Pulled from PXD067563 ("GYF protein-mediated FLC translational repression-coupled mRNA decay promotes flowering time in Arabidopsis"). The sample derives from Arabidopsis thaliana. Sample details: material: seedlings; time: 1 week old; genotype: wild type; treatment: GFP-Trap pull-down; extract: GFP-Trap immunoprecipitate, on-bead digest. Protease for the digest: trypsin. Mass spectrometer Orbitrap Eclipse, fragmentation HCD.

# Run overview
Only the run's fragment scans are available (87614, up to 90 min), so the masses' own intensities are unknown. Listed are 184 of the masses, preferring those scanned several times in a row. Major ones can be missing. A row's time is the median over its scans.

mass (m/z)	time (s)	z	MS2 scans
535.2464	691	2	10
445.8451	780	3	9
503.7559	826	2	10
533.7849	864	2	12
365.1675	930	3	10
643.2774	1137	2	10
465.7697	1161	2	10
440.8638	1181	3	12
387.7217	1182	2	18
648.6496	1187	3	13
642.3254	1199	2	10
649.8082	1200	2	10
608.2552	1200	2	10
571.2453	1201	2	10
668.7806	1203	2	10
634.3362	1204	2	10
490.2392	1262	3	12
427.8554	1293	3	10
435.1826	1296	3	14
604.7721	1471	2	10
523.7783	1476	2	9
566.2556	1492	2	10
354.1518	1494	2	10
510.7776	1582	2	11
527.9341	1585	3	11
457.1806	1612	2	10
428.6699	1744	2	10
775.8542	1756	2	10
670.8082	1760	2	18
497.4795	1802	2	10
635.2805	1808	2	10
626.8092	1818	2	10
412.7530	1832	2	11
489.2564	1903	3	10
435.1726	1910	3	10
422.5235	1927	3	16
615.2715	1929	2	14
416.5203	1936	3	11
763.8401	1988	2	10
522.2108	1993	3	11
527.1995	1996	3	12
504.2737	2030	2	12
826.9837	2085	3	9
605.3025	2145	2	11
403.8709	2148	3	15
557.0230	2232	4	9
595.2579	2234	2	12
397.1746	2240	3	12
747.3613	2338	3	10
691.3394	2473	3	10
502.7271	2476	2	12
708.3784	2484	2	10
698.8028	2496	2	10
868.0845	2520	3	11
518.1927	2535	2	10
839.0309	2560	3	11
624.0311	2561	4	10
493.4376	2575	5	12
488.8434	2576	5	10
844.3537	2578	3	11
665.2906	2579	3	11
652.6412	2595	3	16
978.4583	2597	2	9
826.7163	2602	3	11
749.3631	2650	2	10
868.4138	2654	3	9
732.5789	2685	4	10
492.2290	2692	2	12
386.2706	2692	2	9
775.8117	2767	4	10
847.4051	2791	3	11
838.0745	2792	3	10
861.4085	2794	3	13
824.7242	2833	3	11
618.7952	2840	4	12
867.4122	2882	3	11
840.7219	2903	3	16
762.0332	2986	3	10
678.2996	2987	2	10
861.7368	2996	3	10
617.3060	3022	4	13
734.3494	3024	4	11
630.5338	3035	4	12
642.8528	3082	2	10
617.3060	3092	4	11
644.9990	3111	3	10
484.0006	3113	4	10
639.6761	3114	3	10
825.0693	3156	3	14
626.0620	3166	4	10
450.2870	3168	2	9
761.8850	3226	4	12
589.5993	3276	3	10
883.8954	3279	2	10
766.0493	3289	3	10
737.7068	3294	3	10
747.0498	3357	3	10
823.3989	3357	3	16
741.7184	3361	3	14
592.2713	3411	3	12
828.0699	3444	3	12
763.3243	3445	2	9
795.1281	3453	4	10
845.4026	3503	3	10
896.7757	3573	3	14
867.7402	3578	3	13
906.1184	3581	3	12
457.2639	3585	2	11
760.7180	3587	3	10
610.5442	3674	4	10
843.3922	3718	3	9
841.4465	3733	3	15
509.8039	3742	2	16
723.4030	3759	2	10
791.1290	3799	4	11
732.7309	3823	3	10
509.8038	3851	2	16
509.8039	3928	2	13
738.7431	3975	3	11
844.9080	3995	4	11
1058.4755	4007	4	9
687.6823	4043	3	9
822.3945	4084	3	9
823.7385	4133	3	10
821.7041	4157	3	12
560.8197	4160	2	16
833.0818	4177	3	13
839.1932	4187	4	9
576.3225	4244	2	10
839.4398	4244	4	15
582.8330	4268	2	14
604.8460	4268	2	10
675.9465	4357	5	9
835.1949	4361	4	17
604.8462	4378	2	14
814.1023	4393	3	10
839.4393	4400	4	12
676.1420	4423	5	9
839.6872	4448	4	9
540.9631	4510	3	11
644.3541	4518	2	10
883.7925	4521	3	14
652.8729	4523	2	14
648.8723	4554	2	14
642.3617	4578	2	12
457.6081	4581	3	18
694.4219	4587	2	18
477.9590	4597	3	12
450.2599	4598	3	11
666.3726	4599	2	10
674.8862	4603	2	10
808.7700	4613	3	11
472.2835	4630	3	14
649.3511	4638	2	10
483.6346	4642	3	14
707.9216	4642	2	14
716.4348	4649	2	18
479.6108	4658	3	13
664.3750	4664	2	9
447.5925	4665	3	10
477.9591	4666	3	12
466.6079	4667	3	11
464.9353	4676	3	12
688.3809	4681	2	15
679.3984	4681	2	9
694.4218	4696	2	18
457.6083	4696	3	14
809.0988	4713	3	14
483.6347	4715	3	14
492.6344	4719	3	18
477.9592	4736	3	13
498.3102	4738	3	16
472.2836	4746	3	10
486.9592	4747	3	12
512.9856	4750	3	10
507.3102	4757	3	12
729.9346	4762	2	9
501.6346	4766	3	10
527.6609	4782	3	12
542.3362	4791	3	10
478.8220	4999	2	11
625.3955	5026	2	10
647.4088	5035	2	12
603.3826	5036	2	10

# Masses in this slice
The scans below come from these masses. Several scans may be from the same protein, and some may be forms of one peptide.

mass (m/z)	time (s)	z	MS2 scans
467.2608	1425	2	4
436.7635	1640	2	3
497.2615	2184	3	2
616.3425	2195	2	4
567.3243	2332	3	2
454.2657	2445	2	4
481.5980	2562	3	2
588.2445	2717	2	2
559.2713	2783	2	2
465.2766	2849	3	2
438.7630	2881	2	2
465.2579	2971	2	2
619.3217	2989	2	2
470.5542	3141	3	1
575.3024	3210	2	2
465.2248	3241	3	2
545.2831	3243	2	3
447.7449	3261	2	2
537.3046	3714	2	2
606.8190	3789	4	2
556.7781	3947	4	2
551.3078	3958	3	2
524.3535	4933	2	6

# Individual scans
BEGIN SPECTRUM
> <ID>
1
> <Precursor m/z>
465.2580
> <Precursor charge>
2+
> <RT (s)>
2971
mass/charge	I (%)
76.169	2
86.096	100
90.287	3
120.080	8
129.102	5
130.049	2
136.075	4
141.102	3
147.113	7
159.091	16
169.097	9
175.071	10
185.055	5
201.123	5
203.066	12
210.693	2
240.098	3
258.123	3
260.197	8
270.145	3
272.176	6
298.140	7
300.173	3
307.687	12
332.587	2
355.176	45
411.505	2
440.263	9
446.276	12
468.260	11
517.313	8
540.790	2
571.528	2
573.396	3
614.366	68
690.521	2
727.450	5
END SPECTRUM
Candidate peptides:
1. DSIPAWIK | 99%
Peak identities: {"86.096": "Imm-L/I", "129.102": "y1-H2O", "141.102": "int. PA-CO", "147.113": "y1", "159.091": "Imm-W", "169.097": "int. PA", "175.071": "a2", "185.055": "b2-H2O", "201.123": "int. SI", "203.066": "b2", "258.123": "int. AW", "260.197": "y2", "272.176": "int. WI-CO", "298.140": "b3-H2O", "300.173": "int. WI", "307.687": "y5^2+", "355.176": "int. PAW", "446.276": "y3", "468.260": "int. IPAW", "517.313": "y4", "614.366": "y5", "727.450": "y6"}

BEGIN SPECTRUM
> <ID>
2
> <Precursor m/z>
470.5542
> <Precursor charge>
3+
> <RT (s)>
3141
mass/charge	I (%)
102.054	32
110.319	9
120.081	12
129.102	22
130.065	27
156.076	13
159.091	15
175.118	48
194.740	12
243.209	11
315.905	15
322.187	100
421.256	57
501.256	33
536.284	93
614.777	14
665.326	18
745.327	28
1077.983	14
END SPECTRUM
Candidate peptides:
1. KWWEDEDVFR | 99%
Peak identities: {"102.054": "Imm-E", "120.081": "Imm-F", "159.091": "Imm-W", "175.118": "y1", "322.187": "y2", "421.256": "y3", "501.256": "b3", "536.284": "y4", "665.326": "y5", "745.327": "b5"}

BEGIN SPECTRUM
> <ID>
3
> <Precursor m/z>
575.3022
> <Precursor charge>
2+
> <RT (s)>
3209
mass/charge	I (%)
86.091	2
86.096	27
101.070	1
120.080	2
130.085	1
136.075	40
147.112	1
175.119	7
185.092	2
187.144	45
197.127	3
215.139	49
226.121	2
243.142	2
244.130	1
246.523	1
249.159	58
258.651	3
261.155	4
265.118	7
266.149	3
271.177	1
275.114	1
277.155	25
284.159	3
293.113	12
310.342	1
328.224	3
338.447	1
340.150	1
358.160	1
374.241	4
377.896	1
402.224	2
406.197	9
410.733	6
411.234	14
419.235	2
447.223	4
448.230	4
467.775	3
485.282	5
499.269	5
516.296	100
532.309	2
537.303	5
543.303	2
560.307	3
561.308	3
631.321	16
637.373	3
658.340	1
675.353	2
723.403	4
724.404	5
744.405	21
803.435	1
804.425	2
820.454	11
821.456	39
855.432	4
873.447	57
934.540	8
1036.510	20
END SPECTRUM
Candidate peptides:
1. IYEIDPMLR | 99%
Peak identities: {"86.096": "Imm-L/I", "136.075": "Imm-Y", "175.119": "y1", "249.159": "a2", "258.651": "y4^2+", "265.118": "int. YE-CO", "271.177": "y2-NH3", "277.155": "b2", "293.113": "int. YE", "340.150": "int. EID-H2O", "358.160": "int. EID", "406.197": "b3", "499.269": "y4-NH3", "516.296": "y4", "631.321": "y5", "744.405": "y6", "855.432": "y7-H2O", "873.447": "y7", "1036.510": "y8"}
Looks chimeric with: TLLPSVYLNK/2 at m/z 574.34, with y1 147.112, b2 215.139, y2 261.155, b3 328.224, y3 374.241, y4 537.303, y6 723.403, y7 820.454

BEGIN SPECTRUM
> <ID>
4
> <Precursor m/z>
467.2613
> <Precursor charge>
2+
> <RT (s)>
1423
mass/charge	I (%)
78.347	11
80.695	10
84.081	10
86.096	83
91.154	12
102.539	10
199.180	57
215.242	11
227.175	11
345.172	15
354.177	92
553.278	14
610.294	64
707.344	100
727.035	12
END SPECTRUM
Candidate peptides:
1. ILPGTYNR | 90%
Peak identities: {"86.096": "Imm-L/I", "199.180": "a2", "227.175": "b2", "345.172": "y6-H2O^2+", "354.177": "y6^2+", "553.278": "y4", "610.294": "y5", "707.344": "y6"}

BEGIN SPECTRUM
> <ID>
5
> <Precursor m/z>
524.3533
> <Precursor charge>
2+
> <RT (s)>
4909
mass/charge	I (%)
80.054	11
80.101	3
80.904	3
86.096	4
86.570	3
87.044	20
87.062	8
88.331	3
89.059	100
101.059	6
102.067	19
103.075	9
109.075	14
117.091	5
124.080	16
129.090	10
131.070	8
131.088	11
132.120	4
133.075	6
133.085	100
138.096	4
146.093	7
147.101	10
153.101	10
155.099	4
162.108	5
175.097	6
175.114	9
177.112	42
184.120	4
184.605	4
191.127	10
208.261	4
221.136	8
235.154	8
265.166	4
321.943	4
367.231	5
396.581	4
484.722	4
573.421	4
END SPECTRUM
Candidate peptides: unknown

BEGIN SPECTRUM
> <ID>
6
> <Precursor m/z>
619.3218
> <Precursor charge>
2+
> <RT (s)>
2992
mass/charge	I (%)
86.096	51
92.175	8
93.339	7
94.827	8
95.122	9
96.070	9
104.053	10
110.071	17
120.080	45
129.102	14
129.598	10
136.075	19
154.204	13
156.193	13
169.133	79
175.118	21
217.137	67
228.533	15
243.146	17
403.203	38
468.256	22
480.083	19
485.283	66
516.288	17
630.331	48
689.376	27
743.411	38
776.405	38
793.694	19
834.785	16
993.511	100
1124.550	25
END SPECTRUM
Candidate peptides:
1. LMSYLNLGGNR | 99%
Peak identities: {"86.096": "Imm-L/I", "104.053": "Imm-M", "136.075": "Imm-Y", "175.118": "y1", "217.137": "a2", "403.203": "y4", "516.288": "y5", "630.331": "y6", "743.411": "y7", "993.511": "y9", "1124.550": "y10"}

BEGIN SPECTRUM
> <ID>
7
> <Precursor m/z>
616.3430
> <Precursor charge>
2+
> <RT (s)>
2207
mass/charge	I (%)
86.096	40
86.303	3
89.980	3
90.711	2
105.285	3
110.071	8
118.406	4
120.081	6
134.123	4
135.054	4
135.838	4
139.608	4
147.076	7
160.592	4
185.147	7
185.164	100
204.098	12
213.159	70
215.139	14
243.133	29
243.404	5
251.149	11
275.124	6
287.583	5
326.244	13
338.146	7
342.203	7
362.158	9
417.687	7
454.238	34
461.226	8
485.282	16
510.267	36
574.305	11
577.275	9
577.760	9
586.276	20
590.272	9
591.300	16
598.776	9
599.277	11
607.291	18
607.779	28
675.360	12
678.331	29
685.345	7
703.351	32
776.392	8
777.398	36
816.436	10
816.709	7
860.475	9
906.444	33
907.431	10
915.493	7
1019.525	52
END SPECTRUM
Candidate peptides:
1. LVLEVSHHLGQ | 99%
Peak identities: {"86.096": "Imm-L/I", "110.071": "Imm-H", "147.076": "y1", "185.164": "a2", "204.098": "y2", "213.159": "b2", "215.139": "int. LE-CO", "243.133": "int. LE", "251.149": "int. HL", "275.124": "int. HH", "326.244": "b3", "342.203": "int. VLE", "362.158": "int. SHH", "454.238": "y4", "461.226": "int. VSHH", "510.267": "y9^2+", "591.300": "y5", "678.331": "y6", "777.398": "y7", "906.444": "y8", "1019.525": "y9"}

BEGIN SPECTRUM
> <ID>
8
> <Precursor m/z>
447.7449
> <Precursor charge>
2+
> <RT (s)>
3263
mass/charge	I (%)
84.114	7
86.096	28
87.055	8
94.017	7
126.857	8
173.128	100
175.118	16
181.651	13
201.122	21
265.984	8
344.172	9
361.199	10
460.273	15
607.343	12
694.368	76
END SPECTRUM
Candidate peptides:
1. SISFVWR | 90%
2. SLSFVWR | 5%
Mass alone cannot separate the I and L versions.
Peak identities (top candidate): {"86.096": "Imm-L/I", "173.128": "a2", "175.118": "y1", "201.122": "b2", "344.172": "y2-NH3", "361.199": "y2", "460.273": "y3", "607.343": "y4", "694.368": "y5"}

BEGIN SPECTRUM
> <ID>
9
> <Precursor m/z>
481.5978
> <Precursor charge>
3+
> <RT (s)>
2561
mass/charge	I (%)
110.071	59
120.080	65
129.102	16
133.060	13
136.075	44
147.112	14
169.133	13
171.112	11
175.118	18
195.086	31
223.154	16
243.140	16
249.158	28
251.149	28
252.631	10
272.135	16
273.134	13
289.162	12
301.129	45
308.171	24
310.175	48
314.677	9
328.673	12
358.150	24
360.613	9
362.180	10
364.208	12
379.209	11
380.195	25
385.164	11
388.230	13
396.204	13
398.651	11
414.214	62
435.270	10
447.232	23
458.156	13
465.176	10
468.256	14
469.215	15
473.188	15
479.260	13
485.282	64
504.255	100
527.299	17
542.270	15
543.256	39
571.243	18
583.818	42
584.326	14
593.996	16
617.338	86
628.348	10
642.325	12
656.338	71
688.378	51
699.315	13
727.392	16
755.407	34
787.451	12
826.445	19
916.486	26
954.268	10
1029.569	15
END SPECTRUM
Candidate peptides:
1. LYHLEVALGHYK | 99%
Peak identities: {"110.071": "Imm-H", "129.102": "y1-H2O", "136.075": "Imm-Y", "147.112": "y1", "171.112": "int. VA", "195.086": "int. GH", "223.154": "int. HL-CO", "249.158": "a2", "251.149": "int. HL", "252.631": "y4^2+", "273.134": "int. YH-CO", "301.129": "int. YH", "308.171": "int. LGH", "310.175": "y2", "328.673": "b5^2+", "358.150": "int. GHY", "362.180": "int. HLE-H2O", "379.209": "int. ALGH", "380.195": "int. HLE", "396.204": "b3-H2O", "414.214": "b3", "447.232": "y3", "479.260": "int. HLEV", "504.255": "y4", "527.299": "b4", "543.256": "int. YHLE", "583.818": "y10^2+", "617.338": "y5", "628.348": "a5", "656.338": "b5", "688.378": "y6", "755.407": "b6", "787.451": "y7", "826.445": "b7", "916.486": "y8", "1029.569": "y9"}

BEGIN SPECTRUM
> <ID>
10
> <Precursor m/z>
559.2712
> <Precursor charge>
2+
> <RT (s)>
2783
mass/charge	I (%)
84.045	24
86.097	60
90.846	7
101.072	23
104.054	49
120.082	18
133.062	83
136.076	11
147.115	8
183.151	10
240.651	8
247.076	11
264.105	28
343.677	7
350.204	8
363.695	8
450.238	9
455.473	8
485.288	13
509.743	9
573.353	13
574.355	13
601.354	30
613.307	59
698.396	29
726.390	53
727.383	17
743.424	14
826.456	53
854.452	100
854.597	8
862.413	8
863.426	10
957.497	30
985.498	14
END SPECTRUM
Candidate peptides: no confident match

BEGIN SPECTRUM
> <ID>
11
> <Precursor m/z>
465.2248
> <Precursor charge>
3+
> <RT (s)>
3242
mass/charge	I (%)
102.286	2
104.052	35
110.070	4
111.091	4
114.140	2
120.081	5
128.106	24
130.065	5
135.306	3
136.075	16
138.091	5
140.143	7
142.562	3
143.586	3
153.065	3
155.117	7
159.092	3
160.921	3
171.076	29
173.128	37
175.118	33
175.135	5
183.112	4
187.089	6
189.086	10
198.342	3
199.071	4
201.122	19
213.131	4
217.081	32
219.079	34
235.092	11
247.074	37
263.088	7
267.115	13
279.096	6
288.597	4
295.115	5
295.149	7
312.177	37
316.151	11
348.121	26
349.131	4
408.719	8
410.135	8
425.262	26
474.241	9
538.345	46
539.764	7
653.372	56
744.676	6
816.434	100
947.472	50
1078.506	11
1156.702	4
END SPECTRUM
Candidate peptides:
1. VTDMMYDLIHR | 99%
Peak identities: {"104.052": "Imm-M", "110.070": "Imm-H", "136.075": "Imm-Y", "173.128": "a2", "175.118": "y1", "183.112": "b2-H2O", "189.086": "int. TD-CO", "199.071": "int. TD-H2O", "201.122": "b2", "213.131": "y3^2+", "217.081": "int. TD", "219.079": "int. DM-CO", "235.092": "int. MM-CO", "247.074": "int. DM", "263.088": "int. MM", "279.096": "int. YD", "295.149": "y2-NH3", "312.177": "y2", "316.151": "b3", "348.121": "int. TDM", "408.719": "y6^2+", "410.135": "int. MYD", "425.262": "y3", "474.241": "y7^2+", "538.345": "y4", "539.764": "y8^2+", "653.372": "y5", "816.434": "y6", "947.472": "y7", "1078.506": "y8"}

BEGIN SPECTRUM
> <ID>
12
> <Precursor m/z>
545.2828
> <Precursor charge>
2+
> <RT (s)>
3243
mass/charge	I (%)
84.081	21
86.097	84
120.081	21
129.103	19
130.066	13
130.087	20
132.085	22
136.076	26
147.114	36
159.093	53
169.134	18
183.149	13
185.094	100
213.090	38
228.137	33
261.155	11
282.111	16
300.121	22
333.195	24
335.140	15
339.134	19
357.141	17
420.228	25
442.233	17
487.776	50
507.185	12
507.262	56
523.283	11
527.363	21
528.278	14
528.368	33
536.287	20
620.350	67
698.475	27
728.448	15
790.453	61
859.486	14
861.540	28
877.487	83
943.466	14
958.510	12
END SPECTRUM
Candidate peptides:
1. DPSGILSSWK | 99%
Peak identities: {"84.081": "Imm-K-NH3", "86.097": "Imm-L/I", "129.103": "y1-H2O", "130.087": "y1-NH3", "147.114": "y1", "159.093": "Imm-W", "185.094": "a2", "213.090": "b2", "282.111": "b3-H2O", "300.121": "b3", "333.195": "y2", "339.134": "b4-H2O", "357.141": "b4", "420.228": "y3", "487.776": "y9^2+", "507.262": "y4", "536.287": "precursor-H2O^2+", "620.350": "y5", "790.453": "y7", "859.486": "y8-H2O", "877.487": "y8", "943.466": "b9"}

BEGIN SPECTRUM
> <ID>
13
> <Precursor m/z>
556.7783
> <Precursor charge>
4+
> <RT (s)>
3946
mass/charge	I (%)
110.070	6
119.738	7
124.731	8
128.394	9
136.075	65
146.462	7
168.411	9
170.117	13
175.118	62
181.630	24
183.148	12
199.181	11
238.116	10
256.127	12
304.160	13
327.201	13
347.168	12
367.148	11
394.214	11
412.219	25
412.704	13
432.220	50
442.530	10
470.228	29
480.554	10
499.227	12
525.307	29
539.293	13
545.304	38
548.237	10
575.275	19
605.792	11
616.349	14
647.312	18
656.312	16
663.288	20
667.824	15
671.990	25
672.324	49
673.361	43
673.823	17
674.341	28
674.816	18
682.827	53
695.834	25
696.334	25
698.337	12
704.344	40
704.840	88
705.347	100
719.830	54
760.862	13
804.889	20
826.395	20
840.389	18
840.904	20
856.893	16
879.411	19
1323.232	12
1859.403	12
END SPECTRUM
Candidate peptides:
1. IPSAVGYQPTLASDLGALQER with a calcium ion in place of two protons (+37.947 Da) (unlocalised) | 90%
Peak identities: {"136.075": "Imm-Y", "175.118": "y1", "183.148": "a2", "256.127": "int. PSA", "304.160": "y2", "412.219": "int. PSAVG", "432.220": "y3", "525.307": "b6", "545.304": "y4", "605.792": "y11^2+", "616.349": "y5", "647.312": "y12-H2O^2+", "656.312": "y12^2+", "673.361": "y6", "695.834": "y13-H2O^2+", "696.334": "y13-NH3^2+", "704.840": "y13^2+", "705.347": "y13^2+ 13C"}

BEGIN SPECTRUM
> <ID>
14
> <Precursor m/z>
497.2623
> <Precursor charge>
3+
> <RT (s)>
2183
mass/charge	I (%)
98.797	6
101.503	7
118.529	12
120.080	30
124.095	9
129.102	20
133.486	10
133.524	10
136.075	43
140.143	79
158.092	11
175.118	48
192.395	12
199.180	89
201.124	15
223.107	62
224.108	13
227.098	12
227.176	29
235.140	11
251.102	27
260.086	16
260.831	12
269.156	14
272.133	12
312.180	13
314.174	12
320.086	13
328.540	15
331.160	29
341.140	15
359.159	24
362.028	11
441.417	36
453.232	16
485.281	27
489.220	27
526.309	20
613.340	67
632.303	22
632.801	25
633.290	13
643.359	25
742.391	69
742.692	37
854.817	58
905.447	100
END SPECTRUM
Candidate peptides:
1. ILSN[Deamidated]GVYESTLHR | 90%
Peak identities: {"136.075": "Imm-Y", "158.092": "y1-NH3", "175.118": "y1", "199.180": "a2", "201.124": "int. LS", "227.176": "b2", "260.086": "int. SN[Deamidated]G", "312.180": "y2", "359.159": "int. SN[Deamidated]GV", "453.232": "y7^2+", "526.309": "y4", "613.340": "y5", "632.303": "y11^2+", "632.801": "y11^2+ 13C", "742.391": "y6", "905.447": "y7"}

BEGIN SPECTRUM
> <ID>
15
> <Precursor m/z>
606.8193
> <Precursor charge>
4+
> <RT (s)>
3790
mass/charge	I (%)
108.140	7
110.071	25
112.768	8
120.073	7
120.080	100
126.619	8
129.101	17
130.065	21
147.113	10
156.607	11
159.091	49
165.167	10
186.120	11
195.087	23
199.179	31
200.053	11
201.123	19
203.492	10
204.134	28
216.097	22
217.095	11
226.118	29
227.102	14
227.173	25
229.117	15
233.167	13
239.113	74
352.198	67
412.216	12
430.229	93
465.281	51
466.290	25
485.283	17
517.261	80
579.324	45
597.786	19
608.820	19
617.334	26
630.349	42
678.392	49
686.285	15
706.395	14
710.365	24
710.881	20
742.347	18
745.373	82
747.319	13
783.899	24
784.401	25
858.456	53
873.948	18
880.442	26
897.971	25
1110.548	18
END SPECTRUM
Candidate peptides:
1. THLINVSDKPQWFLDISPEGK | 99%
Peak identities: {"110.071": "Imm-H", "120.080": "Imm-F", "129.101": "y1-H2O", "147.113": "y1", "159.091": "Imm-W", "199.179": "int. LI-CO", "201.123": "int. IS", "204.134": "y2", "226.118": "int. PQ", "227.102": "int. PE", "227.173": "int. LI", "229.117": "int. LD", "239.113": "b2", "352.198": "b3", "412.216": "y4-H2O", "430.229": "y4", "465.281": "b4", "517.261": "y5", "579.324": "b5", "608.820": "b11-NH3^2+", "617.334": "b11^2+", "630.349": "y6", "678.392": "b6", "710.365": "b12^2+", "745.373": "y7", "783.899": "b13^2+", "784.401": "b13^2+ 13C", "858.456": "y8", "897.971": "b15^2+"}

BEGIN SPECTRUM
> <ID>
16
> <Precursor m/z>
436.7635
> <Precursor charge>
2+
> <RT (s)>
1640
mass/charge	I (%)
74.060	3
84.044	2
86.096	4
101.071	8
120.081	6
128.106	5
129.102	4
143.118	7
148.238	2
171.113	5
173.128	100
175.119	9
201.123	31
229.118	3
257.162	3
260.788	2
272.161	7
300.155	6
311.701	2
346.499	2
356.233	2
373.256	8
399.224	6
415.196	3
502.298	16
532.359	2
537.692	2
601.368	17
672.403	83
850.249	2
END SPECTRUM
Candidate peptides:
1. TVAVEVVR | 99%
Peak identities: {"74.060": "a1", "84.044": "Imm-E-H2O", "143.118": "int. VA-CO", "171.113": "int. VA", "173.128": "a2", "175.119": "y1", "201.123": "b2", "229.118": "int. VE", "257.162": "y2-NH3", "272.161": "b3", "300.155": "int. AVE", "356.233": "y3-NH3", "373.256": "y3", "399.224": "int. VAVE", "502.298": "y4", "601.368": "y5", "672.403": "y6"}

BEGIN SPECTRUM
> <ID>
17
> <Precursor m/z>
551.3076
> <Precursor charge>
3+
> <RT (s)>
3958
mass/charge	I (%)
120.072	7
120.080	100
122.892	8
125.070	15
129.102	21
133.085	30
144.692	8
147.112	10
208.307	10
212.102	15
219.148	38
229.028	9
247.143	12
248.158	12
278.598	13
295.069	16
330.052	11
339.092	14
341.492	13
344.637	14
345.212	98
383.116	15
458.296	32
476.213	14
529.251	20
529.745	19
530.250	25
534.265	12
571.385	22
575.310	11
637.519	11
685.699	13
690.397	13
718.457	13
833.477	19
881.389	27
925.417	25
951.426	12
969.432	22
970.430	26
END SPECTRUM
Candidate peptides:
1. FVKPAFEDFILPTK | 99%
Peak identities: {"120.080": "Imm-F", "129.102": "y1-H2O", "147.112": "y1", "219.148": "a2", "247.143": "b2", "248.158": "y2", "345.212": "y3", "458.296": "y4", "571.385": "y5", "690.397": "b6", "718.457": "y6", "833.477": "y7"}

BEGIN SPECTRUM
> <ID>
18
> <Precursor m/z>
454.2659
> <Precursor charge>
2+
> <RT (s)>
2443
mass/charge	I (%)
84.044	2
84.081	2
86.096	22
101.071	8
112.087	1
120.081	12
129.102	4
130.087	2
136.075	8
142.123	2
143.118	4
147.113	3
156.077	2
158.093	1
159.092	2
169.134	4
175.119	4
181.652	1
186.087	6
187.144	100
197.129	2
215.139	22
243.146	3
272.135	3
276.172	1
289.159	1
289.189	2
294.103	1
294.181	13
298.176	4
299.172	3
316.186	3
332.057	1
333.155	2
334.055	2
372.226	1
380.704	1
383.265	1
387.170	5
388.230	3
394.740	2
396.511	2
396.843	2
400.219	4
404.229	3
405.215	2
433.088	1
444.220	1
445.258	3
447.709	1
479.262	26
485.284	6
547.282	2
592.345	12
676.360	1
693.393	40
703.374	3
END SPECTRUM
Candidate peptides:
1. TLTIGQFK | 99%
Peak identities: {"84.044": "Imm-Q-NH3", "84.081": "Imm-K-NH3", "86.096": "Imm-L/I", "101.071": "Imm-Q", "120.081": "Imm-F", "129.102": "y1-H2O", "130.087": "y1-NH3", "147.113": "y1", "158.093": "int. GQ-CO", "186.087": "int. GQ", "187.144": "a2", "197.129": "b2-H2O", "215.139": "b2", "276.172": "y2-H2O", "294.181": "y2", "298.176": "b3-H2O", "299.172": "int. IGQ", "316.186": "b3", "333.155": "int. GQF", "394.740": "y7-H2O^2+", "400.219": "int. TIGQ", "404.229": "y3-H2O", "405.215": "y3-NH3", "445.258": "precursor-H2O^2+", "479.262": "y4", "592.345": "y5", "676.360": "y6-NH3", "693.393": "y6"}

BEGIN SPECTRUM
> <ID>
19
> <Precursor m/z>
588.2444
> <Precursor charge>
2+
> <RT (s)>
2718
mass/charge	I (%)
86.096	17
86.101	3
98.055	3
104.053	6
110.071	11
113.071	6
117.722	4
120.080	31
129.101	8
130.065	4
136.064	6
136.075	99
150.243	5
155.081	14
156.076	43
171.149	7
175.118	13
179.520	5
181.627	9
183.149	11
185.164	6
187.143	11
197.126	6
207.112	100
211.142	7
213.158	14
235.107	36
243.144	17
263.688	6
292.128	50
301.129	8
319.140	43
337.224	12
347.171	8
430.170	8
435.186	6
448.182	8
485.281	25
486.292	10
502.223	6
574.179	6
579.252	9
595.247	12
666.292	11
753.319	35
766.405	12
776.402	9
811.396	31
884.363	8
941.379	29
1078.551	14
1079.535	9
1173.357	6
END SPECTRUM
Candidate peptides:
1. AYGMSAFEYH | 99%
Peak identities: {"104.053": "Imm-M", "110.071": "Imm-H", "120.080": "Imm-F", "136.075": "Imm-Y", "156.076": "y1", "207.112": "a2", "235.107": "b2", "292.128": "b3", "301.129": "y2-H2O", "319.140": "y2", "430.170": "y3-H2O", "435.186": "int. SAFE", "448.182": "y3", "595.247": "y4", "666.292": "y5", "753.319": "y6", "884.363": "y7", "941.379": "y8"}

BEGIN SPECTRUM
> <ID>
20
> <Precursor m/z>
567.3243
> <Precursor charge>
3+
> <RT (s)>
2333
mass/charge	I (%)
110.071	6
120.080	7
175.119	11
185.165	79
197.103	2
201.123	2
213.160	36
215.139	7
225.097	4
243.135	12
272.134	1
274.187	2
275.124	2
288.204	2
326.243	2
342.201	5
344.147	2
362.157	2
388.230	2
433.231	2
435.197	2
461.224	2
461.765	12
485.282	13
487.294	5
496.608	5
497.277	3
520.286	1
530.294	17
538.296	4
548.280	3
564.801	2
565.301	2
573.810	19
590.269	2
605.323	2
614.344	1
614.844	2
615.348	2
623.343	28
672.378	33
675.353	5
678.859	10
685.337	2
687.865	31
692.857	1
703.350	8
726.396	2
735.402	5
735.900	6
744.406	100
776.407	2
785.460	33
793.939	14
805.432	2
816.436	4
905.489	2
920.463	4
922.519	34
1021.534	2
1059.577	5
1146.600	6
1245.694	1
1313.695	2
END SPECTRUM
Against scan 7, this peptide measures about 468.28 Da heavier. Recurring here: that scan's b2 and b3. Moved by the same mass, divided by the ion's charge: that scan's y2 to 672.378 (y6 here), y4 to 922.519 (y8 here), y5 to 1059.577 (y9 here), y6 to 1146.600 (y10 here), y9^2+ to 744.406 (y13^2+ here).
Candidate peptides:
1. LVLEVSHHLGQNVVR | 99%
Peak identities: {"110.071": "Imm-H", "175.119": "y1", "185.165": "a2", "197.103": "int. SH-CO", "213.160": "b2", "215.139": "int. LE-CO", "225.097": "int. SH", "243.135": "int. LE", "274.187": "y2", "275.124": "int. HH", "326.243": "b3", "342.201": "int. VLE", "344.147": "int. SHH-H2O", "362.157": "int. SHH", "461.224": "int. VSHH", "461.765": "y8^2+", "487.294": "y4", "496.608": "y13^3+", "530.294": "y9^2+", "564.801": "y10-H2O^2+", "565.301": "y10-NH3^2+", "573.810": "y10^2+", "614.344": "y11-H2O^2+", "614.844": "y11-H2O^2+ 13C", "623.343": "y11^2+", "672.378": "y6", "678.859": "y12-H2O^2+", "687.865": "y12^2+", "735.402": "y13-H2O^2+", "735.900": "y13-NH3^2+", "744.406": "y13^2+", "785.460": "y7", "793.939": "y14^2+", "905.489": "y8-NH3", "922.519": "y8", "1059.577": "y9", "1146.600": "y10"}

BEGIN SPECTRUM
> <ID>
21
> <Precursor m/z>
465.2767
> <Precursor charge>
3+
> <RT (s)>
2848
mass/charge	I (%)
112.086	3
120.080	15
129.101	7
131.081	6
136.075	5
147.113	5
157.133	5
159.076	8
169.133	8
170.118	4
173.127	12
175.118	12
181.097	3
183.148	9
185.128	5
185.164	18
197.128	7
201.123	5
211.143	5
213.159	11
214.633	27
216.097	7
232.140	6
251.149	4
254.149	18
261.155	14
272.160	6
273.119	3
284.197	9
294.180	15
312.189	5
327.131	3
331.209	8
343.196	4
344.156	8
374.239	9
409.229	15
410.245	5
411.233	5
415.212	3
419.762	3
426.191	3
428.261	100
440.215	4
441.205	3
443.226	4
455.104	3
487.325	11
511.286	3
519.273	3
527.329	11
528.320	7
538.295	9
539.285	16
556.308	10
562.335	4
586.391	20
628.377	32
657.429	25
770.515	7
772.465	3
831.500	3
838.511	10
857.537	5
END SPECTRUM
Candidate peptides:
1. VLNTGAPITVPVGR | 99%
Peak identities: {"112.086": "Imm-R-NH3", "131.081": "int. TG-CO", "159.076": "int. TG", "169.133": "int. VP-CO", "173.127": "int. TV-CO", "175.118": "y1", "183.148": "int. PI-CO", "185.164": "a2", "197.128": "int. VP", "201.123": "int. TV", "211.143": "int. PI", "213.159": "b2", "214.633": "y4^2+", "216.097": "int. NT", "232.140": "y2", "254.149": "int. PVG", "273.119": "int. NTG", "294.180": "int. PIT-H2O", "312.189": "int. PIT", "331.209": "y3", "344.156": "int. NTGA", "411.233": "y4-NH3", "419.762": "y8^2+", "428.261": "y4", "527.329": "y5", "538.295": "b6-H2O", "539.285": "b6-NH3", "556.308": "b6", "628.377": "y6", "838.511": "y8"}

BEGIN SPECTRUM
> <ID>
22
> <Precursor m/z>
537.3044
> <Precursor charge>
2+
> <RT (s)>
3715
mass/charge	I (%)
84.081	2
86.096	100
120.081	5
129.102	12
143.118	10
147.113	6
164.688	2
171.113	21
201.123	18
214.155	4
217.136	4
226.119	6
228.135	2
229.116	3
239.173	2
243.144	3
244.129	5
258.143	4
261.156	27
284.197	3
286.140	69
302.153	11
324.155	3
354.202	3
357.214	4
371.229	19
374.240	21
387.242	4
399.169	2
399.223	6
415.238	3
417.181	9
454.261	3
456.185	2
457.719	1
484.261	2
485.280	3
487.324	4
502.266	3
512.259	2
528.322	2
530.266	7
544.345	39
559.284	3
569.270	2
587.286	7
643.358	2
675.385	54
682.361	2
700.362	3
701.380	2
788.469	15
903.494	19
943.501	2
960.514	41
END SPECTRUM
Candidate peptides:
1. LGDIMGLLNK | 99%
Peak identities: {"84.081": "Imm-K-NH3", "86.096": "Imm-L/I", "129.102": "y1-H2O", "143.118": "a2", "147.113": "y1", "171.113": "b2", "201.123": "int. DI-CO", "228.135": "int. LN", "229.116": "int. DI", "243.144": "y2-H2O", "244.129": "y2-NH3", "258.143": "a3", "261.156": "y2", "284.197": "int. GLL", "286.140": "b3", "302.153": "int. IMG", "357.214": "y3-NH3", "371.229": "a4", "374.240": "y3", "399.223": "b4", "415.238": "int. IMGL", "417.181": "int. GDIM", "487.324": "y4", "502.266": "a5", "530.266": "b5", "544.345": "y5", "569.270": "b6-H2O", "587.286": "b6", "675.385": "y6", "682.361": "b7-H2O", "788.469": "y7", "903.494": "y8", "960.514": "y9"}

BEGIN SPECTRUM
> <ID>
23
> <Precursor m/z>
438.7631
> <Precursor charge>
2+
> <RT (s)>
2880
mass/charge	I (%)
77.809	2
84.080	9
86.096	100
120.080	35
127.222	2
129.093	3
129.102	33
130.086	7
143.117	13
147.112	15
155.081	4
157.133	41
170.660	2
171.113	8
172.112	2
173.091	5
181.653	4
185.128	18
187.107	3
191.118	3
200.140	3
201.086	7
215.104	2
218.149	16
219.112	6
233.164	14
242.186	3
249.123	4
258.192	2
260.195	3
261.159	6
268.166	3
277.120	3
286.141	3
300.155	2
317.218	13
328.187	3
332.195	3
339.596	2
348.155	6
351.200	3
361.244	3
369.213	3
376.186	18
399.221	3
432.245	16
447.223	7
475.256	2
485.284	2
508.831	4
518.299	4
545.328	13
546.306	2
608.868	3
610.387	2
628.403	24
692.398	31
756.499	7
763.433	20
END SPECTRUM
Candidate peptides:
1. LAFIDVAK | 99%
Peak identities: {"84.080": "Imm-K-NH3", "86.096": "Imm-L/I", "120.080": "Imm-F", "129.102": "y1-H2O", "130.086": "y1-NH3", "147.112": "y1", "157.133": "a2", "185.128": "b2", "187.107": "int. DV-CO", "191.118": "int. AF-CO", "200.140": "y2-H2O", "215.104": "int. DV", "218.149": "y2", "219.112": "int. AF", "233.164": "int. FI-CO", "261.159": "int. FI", "286.141": "int. DVA", "317.218": "y3", "328.187": "int. IDV", "332.195": "b3", "376.186": "int. FID", "399.221": "int. IDVA", "432.245": "y4", "475.256": "int. FIDV", "545.328": "y5", "692.398": "y6", "763.433": "y7"}
Looks chimeric with: VAEFLKPGITLK/3 at m/z 439.27, with b2 171.113, y2 260.195, b3 300.155, y3 361.244, b4 447.223, y6 628.403, y7 756.499

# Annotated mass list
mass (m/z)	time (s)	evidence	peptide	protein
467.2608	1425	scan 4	ILPGTYNR	Uncharacterized protein (A0A654G3Z0)
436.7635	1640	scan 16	TVAVEVVR	RPS17
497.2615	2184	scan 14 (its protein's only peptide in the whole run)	ILSN[Deamidated]GVYESTLHR	2ODDC23.1 (or a close relative) (rests on one peptide)
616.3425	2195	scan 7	LVLEVSHHLGQ	At5g08670 (or a close relative)
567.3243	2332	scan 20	LVLEVSHHLGQNVVR	At5g08670 (or a close relative)
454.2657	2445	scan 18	TLTIGQFK	VPS29
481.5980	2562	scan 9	LYHLEVALGHYK	DHAR2
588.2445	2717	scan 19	AYGMSAFEYH	OMT1
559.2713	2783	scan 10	unknown	-
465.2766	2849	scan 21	VLNTGAPITVPVGR	At5g08670 (or a close relative)
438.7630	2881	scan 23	LAFIDVAK	HCF101
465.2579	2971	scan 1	DSIPAWIK	SBE2.2 (or a close relative)
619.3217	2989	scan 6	LMSYLNLGGNR	Leucine-rich repeat (LRR) family protein (A0A1P8AWX3)
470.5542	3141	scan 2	KWWEDEDVFR	At1g09620
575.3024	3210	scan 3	IYEIDPMLR	SBE2.2
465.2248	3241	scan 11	VTDMMYDLIHR	AKHSDH1
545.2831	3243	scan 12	DPSGILSSWK	Leucine-rich repeat (LRR) family protein (A0A1P8AWX3)
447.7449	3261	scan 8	SISFVWR	NUP160 (or a close relative)
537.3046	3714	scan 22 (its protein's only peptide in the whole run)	LGDIMGLLNK	At5g47190 (rests on one peptide)
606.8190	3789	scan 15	THLINVSDKPQWFLDISPEGK	DHAR2
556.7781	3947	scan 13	IPSAVGYQPTLASDLGALQER with a calcium ion in place of two protons (+37.947 Da); the site is not settled	At5g08670 (or a close relative)
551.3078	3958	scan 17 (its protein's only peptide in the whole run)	FVKPAFEDFILPTK	UKL3 (rests on one peptide)
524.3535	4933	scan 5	likely a PEG-type polymer or detergent, one of a series with steps of C2H4O	-

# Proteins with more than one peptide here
- Scans 1 and 3: 2 peptides of 1,4-alpha-glucan-branching enzyme 2-2, chloroplastic/amyloplastic (SBE2.2, Q9LZS3). These scans cover residues 125-133 and 247-254 of its 805 residues. 1 of the peptides could also come from a close relative.
- Scans 6 and 12: 2 peptides of Leucine-rich repeat (LRR) family protein (At1g33590, A0A1P8AWX3). These scans cover residues 82-91 and 236-246 of its 514 residues.
- Scans 7, 13, 20 and 21: 4 peptides of ATP synthase subunit beta-1, mitochondrial (At5g08670, P83483). These scans cover residues 120-134, 150-163 and 352-372 of its 556 residues. Each could also come from a close relative.
- Scans 9 and 15: 2 peptides of Glutathione S-transferase DHAR2 (DHAR2, Q9FRL8). These scans cover residues 39-59 and 158-169 of its 213 residues.